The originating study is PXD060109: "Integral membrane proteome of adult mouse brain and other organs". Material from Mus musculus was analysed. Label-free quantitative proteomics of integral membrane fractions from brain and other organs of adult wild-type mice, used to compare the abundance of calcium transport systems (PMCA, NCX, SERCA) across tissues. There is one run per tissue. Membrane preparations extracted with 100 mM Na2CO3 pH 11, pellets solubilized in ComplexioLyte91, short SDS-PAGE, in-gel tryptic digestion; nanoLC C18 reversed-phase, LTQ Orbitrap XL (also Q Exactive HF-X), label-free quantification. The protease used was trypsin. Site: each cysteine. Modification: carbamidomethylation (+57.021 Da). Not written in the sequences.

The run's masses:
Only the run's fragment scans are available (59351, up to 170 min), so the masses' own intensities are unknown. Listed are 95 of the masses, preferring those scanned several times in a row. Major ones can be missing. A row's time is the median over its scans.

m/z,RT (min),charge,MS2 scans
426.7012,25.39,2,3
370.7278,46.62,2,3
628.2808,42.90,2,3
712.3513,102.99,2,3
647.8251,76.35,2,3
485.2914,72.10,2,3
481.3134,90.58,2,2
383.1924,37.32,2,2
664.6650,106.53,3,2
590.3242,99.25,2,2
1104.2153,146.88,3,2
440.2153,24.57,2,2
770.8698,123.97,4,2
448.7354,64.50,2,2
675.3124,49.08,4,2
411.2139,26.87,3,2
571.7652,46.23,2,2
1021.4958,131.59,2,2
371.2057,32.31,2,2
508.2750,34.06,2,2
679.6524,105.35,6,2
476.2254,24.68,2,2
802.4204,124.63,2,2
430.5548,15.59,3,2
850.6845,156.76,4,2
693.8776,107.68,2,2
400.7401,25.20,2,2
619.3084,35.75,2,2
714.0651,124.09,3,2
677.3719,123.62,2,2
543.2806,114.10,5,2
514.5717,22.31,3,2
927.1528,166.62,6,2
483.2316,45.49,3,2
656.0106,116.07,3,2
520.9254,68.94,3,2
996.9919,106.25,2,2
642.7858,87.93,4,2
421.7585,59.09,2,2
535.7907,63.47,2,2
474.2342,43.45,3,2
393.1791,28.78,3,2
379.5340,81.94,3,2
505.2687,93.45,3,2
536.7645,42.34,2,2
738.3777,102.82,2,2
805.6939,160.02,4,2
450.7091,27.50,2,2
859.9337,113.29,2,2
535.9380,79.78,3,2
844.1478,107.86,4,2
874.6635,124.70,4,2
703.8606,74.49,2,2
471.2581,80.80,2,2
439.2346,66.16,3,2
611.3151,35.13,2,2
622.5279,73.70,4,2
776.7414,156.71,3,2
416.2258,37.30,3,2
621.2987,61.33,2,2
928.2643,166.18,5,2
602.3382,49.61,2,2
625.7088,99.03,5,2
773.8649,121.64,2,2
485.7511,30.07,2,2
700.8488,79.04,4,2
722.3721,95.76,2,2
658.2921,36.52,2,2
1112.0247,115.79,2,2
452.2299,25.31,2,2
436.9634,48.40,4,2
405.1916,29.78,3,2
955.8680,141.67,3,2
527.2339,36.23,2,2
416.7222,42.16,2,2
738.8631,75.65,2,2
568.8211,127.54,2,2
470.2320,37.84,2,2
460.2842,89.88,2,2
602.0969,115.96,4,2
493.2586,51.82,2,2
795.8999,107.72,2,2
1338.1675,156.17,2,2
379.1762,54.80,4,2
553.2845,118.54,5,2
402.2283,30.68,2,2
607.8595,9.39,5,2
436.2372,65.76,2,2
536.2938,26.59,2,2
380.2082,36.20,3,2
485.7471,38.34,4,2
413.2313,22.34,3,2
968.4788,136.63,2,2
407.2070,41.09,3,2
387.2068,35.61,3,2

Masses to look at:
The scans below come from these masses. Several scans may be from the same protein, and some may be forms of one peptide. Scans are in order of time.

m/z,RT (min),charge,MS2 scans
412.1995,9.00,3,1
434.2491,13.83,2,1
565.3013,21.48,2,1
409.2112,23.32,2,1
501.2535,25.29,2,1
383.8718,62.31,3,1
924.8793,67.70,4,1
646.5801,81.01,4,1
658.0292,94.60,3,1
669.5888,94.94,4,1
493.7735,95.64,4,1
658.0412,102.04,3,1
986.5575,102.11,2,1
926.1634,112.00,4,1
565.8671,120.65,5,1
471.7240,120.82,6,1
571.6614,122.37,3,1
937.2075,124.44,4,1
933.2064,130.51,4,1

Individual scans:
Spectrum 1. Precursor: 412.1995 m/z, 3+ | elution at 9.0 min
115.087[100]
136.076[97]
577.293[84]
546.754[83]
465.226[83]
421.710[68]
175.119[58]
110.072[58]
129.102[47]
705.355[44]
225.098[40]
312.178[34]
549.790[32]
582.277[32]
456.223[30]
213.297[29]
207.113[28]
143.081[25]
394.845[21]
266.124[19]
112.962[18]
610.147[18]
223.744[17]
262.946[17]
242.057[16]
Fragment assignments: 175.119 = y1 +R, 312.178 = y2 +H, 577.293 = y4 +HQ, 705.355 = y5 +Q, 421.710 = y6²⁺ +H, 465.226 = y7²⁺ +S, 546.754 = y8²⁺ +Y, 582.277 = y9²⁺ +A, 143.081 = b2 +AA, 456.223 = y7-H2O²⁺, 115.087 = a2, 225.098 = int SH, 266.124 = int HQ, 110.072 = H immonium, 136.076 = Y immonium
What it could be:
* AAYSHQHQHR (99%)
Protein: DnaJ homolog subfamily B member 14 (Dnajb14, Q149L6)

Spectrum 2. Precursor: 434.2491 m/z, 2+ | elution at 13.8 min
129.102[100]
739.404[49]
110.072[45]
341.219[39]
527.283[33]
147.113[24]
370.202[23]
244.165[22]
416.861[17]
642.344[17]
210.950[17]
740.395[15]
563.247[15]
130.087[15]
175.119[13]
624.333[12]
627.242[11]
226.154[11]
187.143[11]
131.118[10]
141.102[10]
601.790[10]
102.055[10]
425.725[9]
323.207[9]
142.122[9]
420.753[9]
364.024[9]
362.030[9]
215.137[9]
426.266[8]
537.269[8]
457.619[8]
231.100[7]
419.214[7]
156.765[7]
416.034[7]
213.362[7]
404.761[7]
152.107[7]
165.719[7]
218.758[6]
Fragment assignments: 147.113 = y1 +K, 244.165 = y2 +P, 341.219 = y3 +P, 642.344 = y6 +TEA, 739.404 = y7 +P, 370.202 = y7²⁺, 226.154 = b2 +KP, 527.283 = b5 +TEA, 624.333 = b6 +P, 129.102 = y1-H2O, 130.087 = y1-NH3, 323.207 = y3-H2O, 102.055 = E immonium
What it could be:
* KPTEAPPK (98%)
Protein: H-2 class II histocompatibility antigen gamma chain (Cd74, P04441)

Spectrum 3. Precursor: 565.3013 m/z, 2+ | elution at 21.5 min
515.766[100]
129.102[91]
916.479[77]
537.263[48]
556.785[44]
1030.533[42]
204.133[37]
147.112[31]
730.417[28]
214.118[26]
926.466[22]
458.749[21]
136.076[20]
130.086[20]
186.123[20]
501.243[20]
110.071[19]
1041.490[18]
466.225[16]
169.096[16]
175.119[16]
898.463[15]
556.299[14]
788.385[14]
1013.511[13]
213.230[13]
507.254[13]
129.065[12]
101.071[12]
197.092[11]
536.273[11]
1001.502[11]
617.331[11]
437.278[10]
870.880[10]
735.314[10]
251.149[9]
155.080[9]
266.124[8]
Fragment assignments: 147.112 = y1 +K, 204.133 = y2 +G, 617.331 = y5 +RQE, 730.417 = y6 +L, 916.479 = y8 +GE, 458.749 = y8²⁺, 1030.533 = y9 +N, 515.766 = y9²⁺, 214.118 = b2 +VN, 926.466 = b8, 129.102 = y1-H2O, 130.086 = y1-NH3, 898.463 = y8-H2O, 507.254 = y9-NH3²⁺, 197.092 = b2-NH3, 186.123 = a2, 556.299 = prec-H2O²⁺, 556.785 = prec-NH3²⁺, 101.071 = Q immonium
What it could be:
* VNGELRQEGK (99%)
Protein: Oxaloacetate tautomerase FAHD1, mitochondrial (Fahd1, Q8R0F8)

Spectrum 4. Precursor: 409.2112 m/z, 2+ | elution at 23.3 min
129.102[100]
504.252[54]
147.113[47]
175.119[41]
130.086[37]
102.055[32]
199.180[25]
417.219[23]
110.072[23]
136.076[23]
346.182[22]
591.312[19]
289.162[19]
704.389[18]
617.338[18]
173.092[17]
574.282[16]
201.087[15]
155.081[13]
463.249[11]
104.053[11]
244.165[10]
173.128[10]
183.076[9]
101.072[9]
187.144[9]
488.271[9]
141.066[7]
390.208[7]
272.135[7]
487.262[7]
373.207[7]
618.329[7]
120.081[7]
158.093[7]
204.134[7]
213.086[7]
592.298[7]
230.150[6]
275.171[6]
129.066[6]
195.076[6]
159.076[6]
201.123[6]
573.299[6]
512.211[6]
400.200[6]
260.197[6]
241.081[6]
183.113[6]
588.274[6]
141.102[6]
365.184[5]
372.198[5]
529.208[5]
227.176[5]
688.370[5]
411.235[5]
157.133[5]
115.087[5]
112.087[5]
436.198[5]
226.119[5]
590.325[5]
Fragment assignments: 175.119 = y1 +R, 289.162 = y2 +N, 346.182 = y3 +G, 417.219 = y4 +A, 504.252 = y5 +S, 617.338 = y6 +L, 688.370 = y7 +A, 201.087 = b2 +EA, 158.093 = y1-NH3, 272.135 = y2-NH3, 183.076 = b2-H2O, 102.055 = a1, 173.092 = a2, 112.087 = R-NH3 immonium
What it could be:
* EALSAGNR (99%)
Protein: DnaJ homolog subfamily B member 14 (Dnajb14, Q149L6)

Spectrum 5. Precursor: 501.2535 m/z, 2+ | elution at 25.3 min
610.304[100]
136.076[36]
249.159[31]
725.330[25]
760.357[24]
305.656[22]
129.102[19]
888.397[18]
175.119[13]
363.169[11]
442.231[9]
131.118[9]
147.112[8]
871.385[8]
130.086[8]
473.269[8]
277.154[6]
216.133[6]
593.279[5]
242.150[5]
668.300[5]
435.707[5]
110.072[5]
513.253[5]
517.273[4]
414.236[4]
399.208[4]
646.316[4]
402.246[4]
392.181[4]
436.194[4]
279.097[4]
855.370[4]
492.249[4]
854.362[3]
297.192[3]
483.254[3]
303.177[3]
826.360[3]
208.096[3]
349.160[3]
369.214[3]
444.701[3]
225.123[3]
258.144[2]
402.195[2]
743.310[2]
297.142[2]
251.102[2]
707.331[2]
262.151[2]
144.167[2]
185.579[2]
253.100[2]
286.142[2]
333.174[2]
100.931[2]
Fragment assignments: 175.119 = y1 +R, 303.177 = y2 +Q, 402.246 = y3 +V, 517.273 = y4 +D, 646.316 = y5 +E, 760.357 = y6 +N, 242.150 = b2 +LQ, 871.385 = y7-NH3, 435.707 = y7-H2O²⁺, 436.194 = y7-NH3²⁺, 225.123 = b2-NH3, 492.249 = prec-H2O²⁺
What it could be:
* LQNEDVQR (99%)
Protein: Plakophilin-2 (Pkp2, Q9CQ73)
Likely interfering peptide: IYDPNHSR, 2+, precursor 501.24. Ions: 262.151 = y2, 277.154 = b2, 392.181 = b3, 399.208 = y3, 513.253 = y4, 610.304 = y5, 725.330 = y6, 888.397 = y7

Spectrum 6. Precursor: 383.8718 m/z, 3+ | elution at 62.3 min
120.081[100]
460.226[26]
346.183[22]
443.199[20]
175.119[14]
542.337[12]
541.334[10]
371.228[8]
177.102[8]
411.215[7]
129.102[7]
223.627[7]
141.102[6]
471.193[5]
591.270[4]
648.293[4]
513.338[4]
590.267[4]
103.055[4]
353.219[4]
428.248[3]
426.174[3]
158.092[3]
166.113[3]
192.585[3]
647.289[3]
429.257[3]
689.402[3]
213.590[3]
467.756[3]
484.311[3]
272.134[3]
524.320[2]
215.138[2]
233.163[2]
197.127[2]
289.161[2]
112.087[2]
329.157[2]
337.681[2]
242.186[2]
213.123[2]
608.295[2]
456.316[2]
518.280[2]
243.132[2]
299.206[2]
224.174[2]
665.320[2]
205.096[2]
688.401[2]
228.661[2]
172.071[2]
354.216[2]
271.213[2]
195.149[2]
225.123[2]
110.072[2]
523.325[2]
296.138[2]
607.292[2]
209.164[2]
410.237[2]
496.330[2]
Fragment assignments: 175.119 = y1 +R, 166.113 = y2²⁺ +R, 223.627 = y3²⁺ +D, 337.681 = y5²⁺ +ID, 411.215 = y6²⁺ +F, 467.756 = y7²⁺ +L, 518.280 = y8²⁺ +T, 158.092 = y1-NH3, 272.134 = y4-H2O²⁺, 112.087 = R-NH3 immonium, 120.081 = F immonium
What it could be:
* NTLFIDDRR (99%)
Protein: Acid ceramidase (Asah1, Q9WV54)
Likely interfering peptide: KLEIGFNGNR, 3+, precursor 383.21. Ions: 242.186 = b2, 289.161 = y2, 346.183 = y3, 371.228 = b3, 460.226 = y4, 484.311 = b4, 541.334 = b5, 607.292 = y5, 688.401 = b6

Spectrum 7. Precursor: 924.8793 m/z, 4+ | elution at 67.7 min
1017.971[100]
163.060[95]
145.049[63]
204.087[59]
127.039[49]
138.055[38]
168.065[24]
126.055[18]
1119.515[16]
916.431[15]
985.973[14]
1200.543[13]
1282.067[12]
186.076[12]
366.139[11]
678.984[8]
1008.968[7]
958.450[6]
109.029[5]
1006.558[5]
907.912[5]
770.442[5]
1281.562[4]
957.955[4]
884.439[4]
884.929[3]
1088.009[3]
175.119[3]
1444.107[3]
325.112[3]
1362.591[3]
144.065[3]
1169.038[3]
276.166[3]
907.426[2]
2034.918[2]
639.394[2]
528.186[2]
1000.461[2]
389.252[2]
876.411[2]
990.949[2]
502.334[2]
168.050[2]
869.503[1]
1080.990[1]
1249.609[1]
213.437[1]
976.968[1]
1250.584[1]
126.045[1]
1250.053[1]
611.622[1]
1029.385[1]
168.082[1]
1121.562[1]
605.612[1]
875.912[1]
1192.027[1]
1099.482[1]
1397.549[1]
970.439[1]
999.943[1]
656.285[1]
Fragment assignments: 175.119 = y1 +R, 276.166 = y2 +T, 389.252 = y3 +L, 502.334 = y4 +L, 639.394 = y5 +H, 770.442 = y6 +M, 869.503 = y7 +V, 1006.558 = y8 +H, 138.055 = HexNAc fragment, 144.065 = HexNAc fragment, 168.065 = HexNAc-2H2O, 186.076 = HexNAc-H2O, 204.087 = HexNAc, 366.139 = HexHexNAc, 528.186 = Hex2HexNAc, 678.984 = Y1³⁺, 916.431 = Y0²⁺, 1017.971 = Y1²⁺, 1119.515 = Y2²⁺, 1200.543 = Y3²⁺, 1281.562 = Y4²⁺, 1362.591 = Y5²⁺, 2034.918 = Y1, 1282.067 = Y4²⁺ M+1
What it could be:
* YGN(+1864.63)M(+15.99)TQDHVMHLLTR (90%)
Protein: H-2 class II histocompatibility antigen gamma chain (Cd74, P04441)

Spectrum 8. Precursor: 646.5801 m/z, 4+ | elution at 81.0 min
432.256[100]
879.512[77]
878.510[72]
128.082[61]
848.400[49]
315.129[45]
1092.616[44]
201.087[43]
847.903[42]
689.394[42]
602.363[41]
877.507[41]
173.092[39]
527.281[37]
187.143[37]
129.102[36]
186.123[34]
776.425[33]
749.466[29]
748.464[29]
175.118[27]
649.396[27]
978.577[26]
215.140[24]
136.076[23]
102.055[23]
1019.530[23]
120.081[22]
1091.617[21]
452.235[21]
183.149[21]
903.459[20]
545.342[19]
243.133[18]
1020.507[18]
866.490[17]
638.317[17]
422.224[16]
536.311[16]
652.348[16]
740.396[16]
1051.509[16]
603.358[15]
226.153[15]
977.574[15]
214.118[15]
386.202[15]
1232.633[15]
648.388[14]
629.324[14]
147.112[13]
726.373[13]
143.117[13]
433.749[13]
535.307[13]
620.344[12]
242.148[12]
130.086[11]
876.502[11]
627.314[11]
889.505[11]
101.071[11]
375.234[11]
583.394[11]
Fragment assignments: 175.118 = y1 +R, 375.234 = y3 +VT, 432.256 = y4 +G, 545.342 = y5 +L, 602.363 = y6 +G, 689.394 = y7 +S, 776.425 = y8 +S, 889.505 = y9 +L, 226.153 = b2 +KP, 527.281 = b5 +TEA, 652.348 = b12²⁺, 847.903 = b15²⁺ +M(+15.99)ED, 1020.507 = y19-NH3²⁺, 102.055 = E immonium, 848.400 = b15²⁺ M+1
What it could be:
* KPTEAPPKEPLDM(+15.99)EDLSSGLGVTR (90%)
Protein: a variant or close relative of H-2 class II histocompatibility antigen gamma chain (Cd74, P04441)
Likely interfering peptide: AENVEVILTSSK, 2+, precursor 645.35. Ions: 147.112 = y1, 201.087 = b2, 315.129 = b3, 422.224 = y4, 535.307 = y5, 648.388 = y6, 876.502 = y8

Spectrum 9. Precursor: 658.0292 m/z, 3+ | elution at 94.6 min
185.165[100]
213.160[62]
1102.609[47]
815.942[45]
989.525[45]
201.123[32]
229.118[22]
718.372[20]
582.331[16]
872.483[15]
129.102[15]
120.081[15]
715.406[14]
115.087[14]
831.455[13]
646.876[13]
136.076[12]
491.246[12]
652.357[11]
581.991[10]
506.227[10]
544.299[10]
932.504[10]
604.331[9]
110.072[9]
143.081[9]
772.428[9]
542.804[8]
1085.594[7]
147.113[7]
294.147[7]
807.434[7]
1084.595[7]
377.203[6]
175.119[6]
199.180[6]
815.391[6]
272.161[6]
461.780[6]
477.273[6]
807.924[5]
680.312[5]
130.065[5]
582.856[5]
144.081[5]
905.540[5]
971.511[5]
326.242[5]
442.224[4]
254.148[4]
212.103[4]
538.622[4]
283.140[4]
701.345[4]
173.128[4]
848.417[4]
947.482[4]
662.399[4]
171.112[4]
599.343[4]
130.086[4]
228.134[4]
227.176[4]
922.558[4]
Fragment assignments: 175.119 = y1 +R, 599.343 = y5, 922.558 = y8 +PIL, 461.780 = y8²⁺, 646.876 = y11²⁺ +EQL, 715.406 = y12²⁺ +H, 772.428 = y13²⁺ +N, 815.942 = y14²⁺ +S, 544.299 = y14³⁺, 872.483 = y15²⁺ +I, 581.991 = y15³⁺, 229.118 = b2 +DL, 905.540 = y8-NH3, 807.434 = y14-NH3²⁺, 201.123 = a2, 652.357 = prec-NH3³⁺, 110.072 = H immonium, 582.331 = y15³⁺ M+1
What it could be:
* DLISNHEQLPILGNRPR (99%)
Protein: H-2 class II histocompatibility antigen gamma chain (Cd74, P04441)
Likely interfering peptide: VILGTLNLNTEK, 2+, precursor 657.88. Ions: 147.113 = y1, 213.160 = b2, 326.242 = b3, 377.203 = y3, 491.246 = y4, 604.331 = y5, 718.372 = y6, 831.455 = y7, 932.504 = y8, 989.525 = y9, 1102.609 = y10

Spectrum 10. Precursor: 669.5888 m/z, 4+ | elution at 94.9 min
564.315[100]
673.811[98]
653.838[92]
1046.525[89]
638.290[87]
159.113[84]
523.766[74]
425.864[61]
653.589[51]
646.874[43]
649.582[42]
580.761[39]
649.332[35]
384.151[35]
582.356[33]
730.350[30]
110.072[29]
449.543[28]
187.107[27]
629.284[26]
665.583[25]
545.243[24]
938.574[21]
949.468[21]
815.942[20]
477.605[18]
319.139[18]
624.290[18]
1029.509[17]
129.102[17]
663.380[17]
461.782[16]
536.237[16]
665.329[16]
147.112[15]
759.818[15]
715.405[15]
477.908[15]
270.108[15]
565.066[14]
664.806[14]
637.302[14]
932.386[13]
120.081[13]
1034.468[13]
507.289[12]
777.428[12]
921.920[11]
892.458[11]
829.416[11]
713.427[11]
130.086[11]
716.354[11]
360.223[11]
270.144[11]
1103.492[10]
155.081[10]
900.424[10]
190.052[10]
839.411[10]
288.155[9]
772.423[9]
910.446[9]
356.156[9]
Relative to scan 9, the neutral mass is about 703.26 Da heavier. Recurring here: scan 9's y8²⁺, y11²⁺, y12²⁺, y13²⁺ and y14²⁺. Moved by the same mass: that scan's b2 to 932.386 (b7 here).
Fragment assignments: 461.782 = y8²⁺, 582.356 = y10²⁺ +QL, 646.874 = y11²⁺ +E, 715.405 = y12²⁺ +H, 772.423 = y13²⁺ +N, 815.942 = y14²⁺ +S, 190.052 = b1 +(+42.01)-M(+15.99), 932.386 = b7, 653.589 = prec-CH4SO⁴⁺, 665.329 = prec-NH3⁴⁺, 110.072 = H immonium, 653.838 = prec-CH4SO⁴⁺ M+1, 665.583 = prec-NH3⁴⁺ M+1
What it could be:
* (+42.01)-M(+15.99)DDQRDLISNHEQLPILGNRPR (90%)
Protein: H-2 class II histocompatibility antigen gamma chain (Cd74, P04441)

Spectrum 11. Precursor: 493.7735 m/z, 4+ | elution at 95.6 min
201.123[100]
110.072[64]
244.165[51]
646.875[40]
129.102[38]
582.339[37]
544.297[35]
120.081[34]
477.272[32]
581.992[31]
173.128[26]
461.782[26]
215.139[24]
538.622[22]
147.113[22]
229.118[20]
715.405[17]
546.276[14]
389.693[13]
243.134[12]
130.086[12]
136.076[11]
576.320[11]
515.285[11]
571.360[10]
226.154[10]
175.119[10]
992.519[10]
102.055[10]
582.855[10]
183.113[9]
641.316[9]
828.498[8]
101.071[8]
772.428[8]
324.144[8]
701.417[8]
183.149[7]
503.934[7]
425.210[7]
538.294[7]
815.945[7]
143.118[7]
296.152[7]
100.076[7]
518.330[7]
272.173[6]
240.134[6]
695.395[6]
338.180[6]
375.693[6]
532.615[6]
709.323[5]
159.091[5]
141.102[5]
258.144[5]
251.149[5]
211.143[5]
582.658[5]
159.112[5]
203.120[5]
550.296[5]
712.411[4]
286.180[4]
The same neutral mass as scan 9, at another charge. Shared peaks include that scan's y1, y8²⁺, y11²⁺, y12²⁺, y13²⁺, y14²⁺, y14³⁺ and y15³⁺.
Fragment assignments: 175.119 = y1 +R, 272.173 = y2 +P, 461.782 = y8²⁺, 518.330 = y9²⁺ +L, 646.875 = y11²⁺ +EQ, 715.405 = y12²⁺ +H, 477.272 = y12³⁺, 772.428 = y13²⁺ +N, 515.285 = y13³⁺, 815.945 = y14²⁺ +S, 544.297 = y14³⁺, 581.992 = y15³⁺ +I, 229.118 = b2 +DL, 695.395 = y6-NH3, 201.123 = a2, 183.149 = int LP-CO, 211.143 = int LP, 101.071 = Q immonium, 102.055 = E immonium, 110.072 = H immonium
What it could be:
* DLISNHEQLPILGNRPR (99%)
Protein: H-2 class II histocompatibility antigen gamma chain (Cd74, P04441)

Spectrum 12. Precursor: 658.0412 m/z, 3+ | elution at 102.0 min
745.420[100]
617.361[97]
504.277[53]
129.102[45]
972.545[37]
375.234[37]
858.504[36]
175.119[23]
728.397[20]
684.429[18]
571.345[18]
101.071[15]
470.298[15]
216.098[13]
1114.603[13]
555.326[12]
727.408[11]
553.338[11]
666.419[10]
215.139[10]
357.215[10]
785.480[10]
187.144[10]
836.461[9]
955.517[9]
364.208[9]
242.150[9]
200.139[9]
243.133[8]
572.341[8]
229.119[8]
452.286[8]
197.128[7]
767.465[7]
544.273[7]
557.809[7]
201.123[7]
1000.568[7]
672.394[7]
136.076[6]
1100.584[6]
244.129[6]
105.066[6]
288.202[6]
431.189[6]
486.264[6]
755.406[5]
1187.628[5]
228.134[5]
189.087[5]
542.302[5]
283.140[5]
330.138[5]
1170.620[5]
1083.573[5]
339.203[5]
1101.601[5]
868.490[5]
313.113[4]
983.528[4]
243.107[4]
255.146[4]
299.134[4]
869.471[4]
Fragment assignments: 175.119 = y1 +R, 288.202 = y2 +L, 375.234 = y3 +S, 504.277 = y4 +E, 617.361 = y5 +L, 745.420 = y6 +Q, 858.504 = y7 +L, 972.545 = y8 +N, 1187.628 = y10 +SQ, 229.119 = b2 +LD, 357.215 = b3 +K, 470.298 = b4 +L, 571.345 = b5 +T, 684.429 = b6 +I, 785.480 = b7 +T, 1000.568 = b9 +SQ, 1114.603 = b10 +N, 557.809 = b10²⁺, 486.264 = y4-H2O, 244.129 = y4-NH3²⁺, 727.408 = y6-H2O, 728.397 = y6-NH3, 364.208 = y6-H2O²⁺, 955.517 = y8-NH3, 1083.573 = y9-NH3, 1170.620 = y10-NH3, 339.203 = b3-H2O, 452.286 = b4-H2O, 553.338 = b5-H2O, 666.419 = b6-H2O, 767.465 = b7-H2O, 201.123 = a2, 187.144 = int LT-CO, 189.087 = int TS, 197.128 = int LT-H2O, 200.139 = int NL-CO, 215.139 = int LT, 216.098 = int SQ, 228.134 = int NL, 242.150 = int LQ, 243.107 = int QN, 243.133 = int LE, 431.189 = int TSQN, 101.071 = Q immonium
What it could be:
* LDKLTITSQNLQLESLR (99%)
Protein: H-2 class II histocompatibility antigen gamma chain (Cd74, P04441)

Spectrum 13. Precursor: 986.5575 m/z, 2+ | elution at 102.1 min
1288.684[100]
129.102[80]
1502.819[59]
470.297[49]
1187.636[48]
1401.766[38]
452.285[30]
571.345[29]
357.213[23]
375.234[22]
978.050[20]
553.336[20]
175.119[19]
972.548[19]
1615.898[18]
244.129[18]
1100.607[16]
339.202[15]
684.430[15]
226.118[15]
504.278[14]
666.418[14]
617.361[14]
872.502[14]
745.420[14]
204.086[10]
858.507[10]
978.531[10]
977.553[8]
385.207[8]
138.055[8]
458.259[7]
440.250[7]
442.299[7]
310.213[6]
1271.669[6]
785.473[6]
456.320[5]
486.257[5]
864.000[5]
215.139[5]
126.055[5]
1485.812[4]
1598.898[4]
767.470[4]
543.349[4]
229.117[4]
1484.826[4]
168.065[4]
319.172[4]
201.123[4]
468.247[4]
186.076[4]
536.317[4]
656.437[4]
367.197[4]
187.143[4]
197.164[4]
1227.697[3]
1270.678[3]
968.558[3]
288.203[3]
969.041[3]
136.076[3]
The same neutral mass as scan 12, in a different charge state and at about the same time. The peaks in common include scan 12's y2, y3, y4, y5, y6, y7, y8 and y10.
Fragment assignments: 175.119 = y1 +R, 288.203 = y2 +L, 375.234 = y3 +S, 504.278 = y4 +E, 617.361 = y5 +L, 745.420 = y6 +Q, 858.507 = y7 +L, 972.548 = y8 +N, 1100.607 = y9 +Q, 1187.636 = y10 +S, 1288.684 = y11 +T, 1401.766 = y12 +I, 1502.819 = y13 +T, 1615.898 = y14 +L, 229.117 = b2 +LD, 357.213 = b3 +K, 470.297 = b4 +L, 571.345 = b5 +T, 684.430 = b6 +I, 785.473 = b7 +T, 872.502 = b8 +S, 1227.697 = b11 +QNL, 1270.678 = y11-H2O, 1271.669 = y11-NH3, 339.202 = b3-H2O, 452.285 = b4-H2O, 553.336 = b5-H2O, 666.418 = b6-H2O, 767.470 = b7-H2O, 201.123 = a2, 442.299 = a4, 543.349 = a5, 656.437 = a6, 977.553 = prec-H2O²⁺, 978.050 = prec-NH3²⁺, 187.143 = int LT-CO, 215.139 = int LT, 244.129 = int DK, 456.320 = int KLTI, 458.259 = int DKLT
What it could be:
* LDKLTITSQNLQLESLR (99%)
Protein: H-2 class II histocompatibility antigen gamma chain (Cd74, P04441)

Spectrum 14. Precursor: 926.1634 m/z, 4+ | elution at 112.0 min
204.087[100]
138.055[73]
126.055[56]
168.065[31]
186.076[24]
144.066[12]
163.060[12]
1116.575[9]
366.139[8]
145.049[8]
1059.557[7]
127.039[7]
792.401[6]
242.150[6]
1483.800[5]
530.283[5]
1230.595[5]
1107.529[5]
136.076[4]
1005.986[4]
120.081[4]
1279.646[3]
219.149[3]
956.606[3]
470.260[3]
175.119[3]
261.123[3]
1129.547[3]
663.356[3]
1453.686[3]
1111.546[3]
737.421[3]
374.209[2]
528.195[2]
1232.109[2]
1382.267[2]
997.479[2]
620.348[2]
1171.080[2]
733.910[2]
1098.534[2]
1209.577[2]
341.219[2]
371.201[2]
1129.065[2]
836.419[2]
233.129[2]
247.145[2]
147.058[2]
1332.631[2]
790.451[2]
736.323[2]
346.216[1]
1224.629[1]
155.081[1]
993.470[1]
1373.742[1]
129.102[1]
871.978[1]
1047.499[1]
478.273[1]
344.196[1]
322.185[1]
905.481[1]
Fragment assignments: 371.201 = y3 +HSK, 736.323 = y6 +SYD, 993.470 = y9 +GSL, 1107.529 = y10 +N, 1005.986 = y18²⁺, 247.145 = b2 +VF, 344.196 = b3 +P, 620.348 = b5 +YI, 129.102 = y1-H2O, 997.479 = y18-NH3²⁺, 1047.499 = b19-NH3²⁺, 219.149 = a2, 138.055 = HexNAc fragment, 144.066 = HexNAc fragment, 168.065 = HexNAc-2H2O, 186.076 = HexNAc-H2O, 204.087 = HexNAc, 366.139 = HexHexNAc, 528.195 = Hex2HexNAc, 1129.065 = Y0²⁺, 1230.595 = Y1²⁺, 233.129 = int PY-CO, 261.123 = int PY, 374.209 = int PYI, 120.081 = F immonium, 136.076 = Y immonium
What it could be:
* VFPYISVMVNNGSLSYDHSK with an N-glycan of about 1445 Da, composition not settled (90%)
Protein: Vesicular integral-membrane protein VIP36 (Lman2, Q9DBH5)

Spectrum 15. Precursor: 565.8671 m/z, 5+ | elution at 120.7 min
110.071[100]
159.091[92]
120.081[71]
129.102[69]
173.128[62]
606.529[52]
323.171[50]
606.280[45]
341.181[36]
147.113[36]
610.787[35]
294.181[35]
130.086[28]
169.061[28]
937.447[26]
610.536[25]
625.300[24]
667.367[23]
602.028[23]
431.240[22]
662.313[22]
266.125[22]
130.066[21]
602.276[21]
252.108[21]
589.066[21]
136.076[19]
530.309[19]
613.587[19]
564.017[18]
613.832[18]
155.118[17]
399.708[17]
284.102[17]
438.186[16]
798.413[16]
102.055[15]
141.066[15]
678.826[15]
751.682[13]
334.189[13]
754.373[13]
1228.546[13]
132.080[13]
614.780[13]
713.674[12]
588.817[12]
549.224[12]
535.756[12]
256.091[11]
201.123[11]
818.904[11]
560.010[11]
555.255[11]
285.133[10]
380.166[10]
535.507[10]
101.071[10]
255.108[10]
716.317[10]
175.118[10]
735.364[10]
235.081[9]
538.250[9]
Fragment assignments: 147.113 = y1 +K, 294.181 = y2 +F, 431.240 = y3 +H, 530.309 = y4 +V, 667.367 = y5 +H, 334.189 = y5²⁺, 798.413 = y6 +M, 399.708 = y6²⁺, 1228.546 = y9 +DWE, 614.780 = y9²⁺, 678.826 = y10²⁺ +K, 735.364 = y11²⁺ +L, 937.447 = y14²⁺ +PCF, 625.300 = y14³⁺, 713.674 = y16³⁺ +HQ, 751.682 = y17³⁺ +N, 129.102 = y1-H2O, 130.086 = y1-NH3, 169.061 = b2-H2O, 256.091 = b3-H2O, 555.255 = b5-H2O, 102.055 = a1, 173.128 = int SI-CO, 201.123 = int SI, 252.108 = int NH, 266.125 = int HQ, 285.133 = int HF, 380.166 = int NHQ, 438.186 = int WNH, 101.071 = Q immonium, 110.071 = H immonium, 120.081 = F immonium, 159.091 = W immonium
What it could be:
* EGSIWNHQPCFLKDWEMHVHFK (99%)
Protein: Vesicular integral-membrane protein VIP36 (Lman2, Q9DBH5)

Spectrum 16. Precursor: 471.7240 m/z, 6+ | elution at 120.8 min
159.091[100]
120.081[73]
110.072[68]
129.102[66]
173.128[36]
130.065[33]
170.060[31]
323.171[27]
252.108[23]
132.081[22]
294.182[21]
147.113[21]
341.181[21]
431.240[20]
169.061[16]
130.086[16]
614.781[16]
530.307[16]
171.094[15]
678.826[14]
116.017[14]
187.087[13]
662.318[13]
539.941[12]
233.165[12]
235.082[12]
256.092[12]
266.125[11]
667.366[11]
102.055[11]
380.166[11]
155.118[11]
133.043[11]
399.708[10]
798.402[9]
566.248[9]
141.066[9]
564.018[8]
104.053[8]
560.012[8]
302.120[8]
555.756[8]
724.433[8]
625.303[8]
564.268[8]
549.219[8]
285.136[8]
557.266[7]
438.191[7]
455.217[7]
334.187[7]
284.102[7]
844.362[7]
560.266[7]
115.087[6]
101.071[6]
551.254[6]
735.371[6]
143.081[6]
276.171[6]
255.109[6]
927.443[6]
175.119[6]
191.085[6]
Same neutral mass as scan 15, at another charge and at about the same time. Shared peaks include scan 15's y5, y5²⁺, y6, y6²⁺, y9²⁺, y10²⁺, y11²⁺ and y14³⁺.
Fragment assignments: 147.113 = y1 +K, 294.182 = y2 +F, 431.240 = y3 +H, 530.307 = y4 +V, 667.366 = y5 +H, 334.187 = y5²⁺, 798.402 = y6 +M, 399.708 = y6²⁺, 927.443 = y7 +E, 557.266 = y8²⁺ +W, 614.781 = y9²⁺ +D, 678.826 = y10²⁺ +K, 735.371 = y11²⁺ +L, 625.303 = y14³⁺ +PCF, 129.102 = y1-H2O, 130.086 = y1-NH3, 276.171 = y2-H2O, 455.217 = y7-H2O²⁺, 169.061 = b2-H2O, 256.092 = b3-H2O, 102.055 = a1, 252.108 = int NH, 266.125 = int HQ, 285.136 = int HF, 380.166 = int NHQ, 438.191 = int WNH, 566.248 = int WNHQ, 101.071 = Q immonium, 104.053 = M immonium, 110.072 = H immonium, 120.081 = F immonium, 133.043 = C(cam) immonium, 159.091 = W immonium
What it could be:
* EGSIWNHQPCFLKDWEMHVHFK (99%)
Protein: Vesicular integral-membrane protein VIP36 (Lman2, Q9DBH5)

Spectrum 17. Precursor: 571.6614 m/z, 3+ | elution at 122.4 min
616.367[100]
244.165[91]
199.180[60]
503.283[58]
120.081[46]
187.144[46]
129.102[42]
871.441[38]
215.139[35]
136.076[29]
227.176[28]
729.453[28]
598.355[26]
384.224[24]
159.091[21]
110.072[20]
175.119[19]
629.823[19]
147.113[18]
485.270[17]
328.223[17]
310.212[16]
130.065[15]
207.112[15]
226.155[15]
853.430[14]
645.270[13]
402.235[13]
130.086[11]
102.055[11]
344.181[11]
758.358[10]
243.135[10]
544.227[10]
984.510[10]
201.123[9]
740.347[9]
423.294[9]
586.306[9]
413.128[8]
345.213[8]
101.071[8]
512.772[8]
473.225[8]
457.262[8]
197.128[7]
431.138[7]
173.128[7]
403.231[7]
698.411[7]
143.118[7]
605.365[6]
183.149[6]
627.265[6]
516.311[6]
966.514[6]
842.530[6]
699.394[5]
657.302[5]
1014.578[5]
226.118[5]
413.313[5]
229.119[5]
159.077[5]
Fragment assignments: 147.113 = y1 +K, 244.165 = y2 +P, 345.213 = y3 +T, 402.235 = y4 +G, 503.283 = y5 +T, 616.367 = y6 +L, 729.453 = y7 +I, 842.530 = y8 +L, 1014.578 = y10 +GD, 227.176 = b2 +II, 328.223 = b3 +T, 699.394 = b6 +LEE, 871.441 = b8 +GD, 129.102 = y1-H2O, 130.086 = y1-NH3, 226.155 = y2-H2O, 384.224 = y4-H2O, 485.270 = y5-H2O, 598.355 = y6-H2O, 310.212 = b3-H2O, 423.294 = b4-H2O, 853.430 = b8-H2O, 966.514 = b9-H2O, 199.180 = a2, 159.077 = int TG, 187.144 = int IT-CO, 197.128 = int IT-H2O, 201.123 = int DL-CO, 215.139 = int IT, 229.119 = int DL, 243.135 = int LE, 344.181 = int TLE, 431.138 = int EEGD, 457.262 = int ITLE, 473.225 = int TLEE, 102.055 = E immonium
What it could be:
* IITLEEGDLILTGTPK (99%)
Protein: Oxaloacetate tautomerase FAHD1, mitochondrial (Fahd1, Q8R0F8)

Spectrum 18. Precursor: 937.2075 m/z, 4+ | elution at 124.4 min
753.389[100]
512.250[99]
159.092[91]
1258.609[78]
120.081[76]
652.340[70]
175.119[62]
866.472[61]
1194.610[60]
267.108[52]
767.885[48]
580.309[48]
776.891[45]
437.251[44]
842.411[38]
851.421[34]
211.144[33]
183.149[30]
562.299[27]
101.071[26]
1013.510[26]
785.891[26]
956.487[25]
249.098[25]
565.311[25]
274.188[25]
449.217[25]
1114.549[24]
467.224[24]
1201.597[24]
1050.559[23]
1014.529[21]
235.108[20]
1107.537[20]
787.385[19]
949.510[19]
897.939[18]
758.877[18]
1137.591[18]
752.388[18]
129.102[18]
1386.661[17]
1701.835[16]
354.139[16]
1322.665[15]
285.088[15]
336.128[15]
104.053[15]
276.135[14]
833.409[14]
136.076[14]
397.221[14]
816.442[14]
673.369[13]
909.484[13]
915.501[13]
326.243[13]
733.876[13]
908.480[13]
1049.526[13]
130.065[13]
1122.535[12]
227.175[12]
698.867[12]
Fragment assignments: 175.119 = y1 +R, 274.188 = y2 +V, 437.251 = y3 +Y, 565.311 = y4 +Q, 652.340 = y5 +S, 753.389 = y6 +T, 866.472 = y7 +L, 1013.510 = y8 +M(+15.99), 1114.549 = y9 +T, 1201.597 = y10 +S, 1258.609 = y11 +G, 1386.661 = y12 +Q, 267.108 = b2 +EH, 354.139 = b3 +S, 467.224 = b4 +L, 580.309 = b5 +I, 698.867 = b13²⁺, 785.891 = b15²⁺ +SS, 1701.835 = b16 +M, 851.421 = b16²⁺, 956.487 = b18²⁺ +PL, 1049.526 = b19²⁺ +W, 787.385 = b21³⁺ +DF, 949.510 = y8-CH4SO, 1050.559 = y9-CH4SO, 1137.591 = y10-CH4SO, 1194.610 = y11-CH4SO, 1322.665 = y12-CH4SO, 249.098 = b2-H2O, 336.128 = b3-H2O, 449.217 = b4-H2O, 562.299 = b5-H2O, 776.891 = b15-H2O²⁺, 842.411 = b16-H2O²⁺, 183.149 = int PL-CO, 211.144 = int PL, 227.175 = int LI, 276.135 = int FQ, 397.221 = int PLW, 512.250 = int PLWD, 101.071 = Q immonium, 104.053 = M immonium, 120.081 = F immonium, 136.076 = Y immonium, 159.092 = W immonium
What it could be:
* EHSLIKPYQGVGSSSMPLWDFQGSTM(+15.99)LTSQYVR (99%)
Protein: Vesicular integral-membrane protein VIP36 (Lman2, Q9DBH5)

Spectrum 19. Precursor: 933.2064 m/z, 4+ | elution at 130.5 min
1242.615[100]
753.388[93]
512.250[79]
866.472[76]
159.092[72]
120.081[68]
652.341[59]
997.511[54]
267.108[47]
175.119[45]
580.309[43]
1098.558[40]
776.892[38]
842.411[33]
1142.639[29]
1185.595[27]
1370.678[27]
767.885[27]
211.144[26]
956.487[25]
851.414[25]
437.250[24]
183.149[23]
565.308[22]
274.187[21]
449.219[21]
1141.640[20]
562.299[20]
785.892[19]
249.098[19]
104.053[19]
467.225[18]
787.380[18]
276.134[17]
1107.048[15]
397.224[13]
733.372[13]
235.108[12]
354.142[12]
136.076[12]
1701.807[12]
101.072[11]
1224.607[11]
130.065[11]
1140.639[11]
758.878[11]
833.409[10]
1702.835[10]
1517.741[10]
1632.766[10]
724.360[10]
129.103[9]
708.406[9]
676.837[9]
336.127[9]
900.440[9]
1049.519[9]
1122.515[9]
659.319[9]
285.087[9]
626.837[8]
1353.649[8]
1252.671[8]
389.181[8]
Against scan 18, this peptide measures about 16.00 Da lighter. Shared peaks include scan 18's b21³⁺, y1, y2, y3, y4, y5, y6 and y7. Moved by the same mass: that scan's y8 to 997.511, y9 to 1098.558, y10 to 1185.595, y11 to 1242.615, y12 to 1370.678.
Fragment assignments: 175.119 = y1 +R, 274.187 = y2 +V, 437.250 = y3 +Y, 565.308 = y4 +Q, 652.341 = y5 +S, 753.388 = y6 +T, 866.472 = y7 +L, 997.511 = y8 +M, 1098.558 = y9 +T, 1185.595 = y10 +S, 1242.615 = y11 +G, 1370.678 = y12 +Q, 1517.741 = y13 +F, 1632.766 = y14 +D, 267.108 = b2 +EH, 354.142 = b3 +S, 467.225 = b4 +L, 580.309 = b5 +I, 708.406 = b6 +K, 1252.671 = b11, 626.837 = b11²⁺, 785.892 = b15²⁺, 1701.807 = b16 +M, 851.414 = b16²⁺, 956.487 = b18²⁺ +PL, 1049.519 = b19²⁺ +W, 1107.048 = b20²⁺ +D, 787.380 = b21³⁺ +F, 1224.607 = y11-H2O, 1353.649 = y12-NH3, 676.837 = y12-H2O²⁺, 249.098 = b2-H2O, 336.127 = b3-H2O, 449.219 = b4-H2O, 562.299 = b5-H2O, 733.372 = b14-H2O²⁺, 776.892 = b15-H2O²⁺, 842.411 = b16-H2O²⁺, 183.149 = int PL-CO, 211.144 = int PL, 276.134 = int FQ, 389.181 = int PYQ, 397.224 = int PLW, 512.250 = int PLWD, 659.319 = int PLWDF, 101.072 = Q immonium, 104.053 = M immonium, 120.081 = F immonium, 136.076 = Y immonium, 159.092 = W immonium
What it could be:
* EHSLIKPYQGVGSSSMPLWDFQGSTMLTSQYVR (99%)
Protein: Vesicular integral-membrane protein VIP36 (Lman2, Q9DBH5)

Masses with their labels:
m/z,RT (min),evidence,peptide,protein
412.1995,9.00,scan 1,AAYSHQHQHR,Dnajb14
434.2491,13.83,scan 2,KPTEAPPK,Cd74
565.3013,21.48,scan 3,VNGELRQEGK,Fahd1
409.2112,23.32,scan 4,EALSAGNR,Dnajb14
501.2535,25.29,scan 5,LQNEDVQR,Pkp2
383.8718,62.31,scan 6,NTLFIDDRR,Asah1
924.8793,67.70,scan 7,YGN(+1864.63)M(+15.99)TQDHVMHLLTR,Cd74
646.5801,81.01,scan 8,KPTEAPPKEPLDM(+15.99)EDLSSGLGVTR,a variant or close relative of Cd74
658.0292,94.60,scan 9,DLISNHEQLPILGNRPR,Cd74
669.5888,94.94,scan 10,(+42.01)-M(+15.99)DDQRDLISNHEQLPILGNRPR,Cd74
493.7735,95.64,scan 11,DLISNHEQLPILGNRPR,Cd74
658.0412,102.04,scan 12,LDKLTITSQNLQLESLR,Cd74
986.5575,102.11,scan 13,LDKLTITSQNLQLESLR,Cd74
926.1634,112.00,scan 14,"VFPYISVMVNNGSLSYDHSK with an N-glycan of about 1445 Da, composition not settled",Lman2
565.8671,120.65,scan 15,EGSIWNHQPCFLKDWEMHVHFK,Lman2
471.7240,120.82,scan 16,EGSIWNHQPCFLKDWEMHVHFK,Lman2
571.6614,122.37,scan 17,IITLEEGDLILTGTPK,Fahd1
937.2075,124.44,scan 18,EHSLIKPYQGVGSSSMPLWDFQGSTM(+15.99)LTSQYVR,Lman2
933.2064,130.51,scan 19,EHSLIKPYQGVGSSSMPLWDFQGSTMLTSQYVR,Lman2

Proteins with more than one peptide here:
- Scans 1 and 4: 2 peptides of DnaJ homolog subfamily B member 14 (Dnajb14, Q149L6). These scans cover residues 17-24 and 223-232 of its 379 residues.
- Scans 2, 7, 8, 9, 10, 11, 12 and 13: 6 peptides of H-2 class II histocompatibility antigen gamma chain (Cd74, P04441) or of its close relatives.
- Scans 3 and 17: 2 peptides of Oxaloacetate tautomerase FAHD1, mitochondrial (Fahd1, Q8R0F8). These scans cover residues 149-158 and 176-191 of its 221 residues.
- Scans 14, 15, 16, 18 and 19: 3 peptides of Vesicular integral-membrane protein VIP36 (Lman2, Q9DBH5). These scans cover residues 59-91, 100-121 and 175-194 of its 358 residues.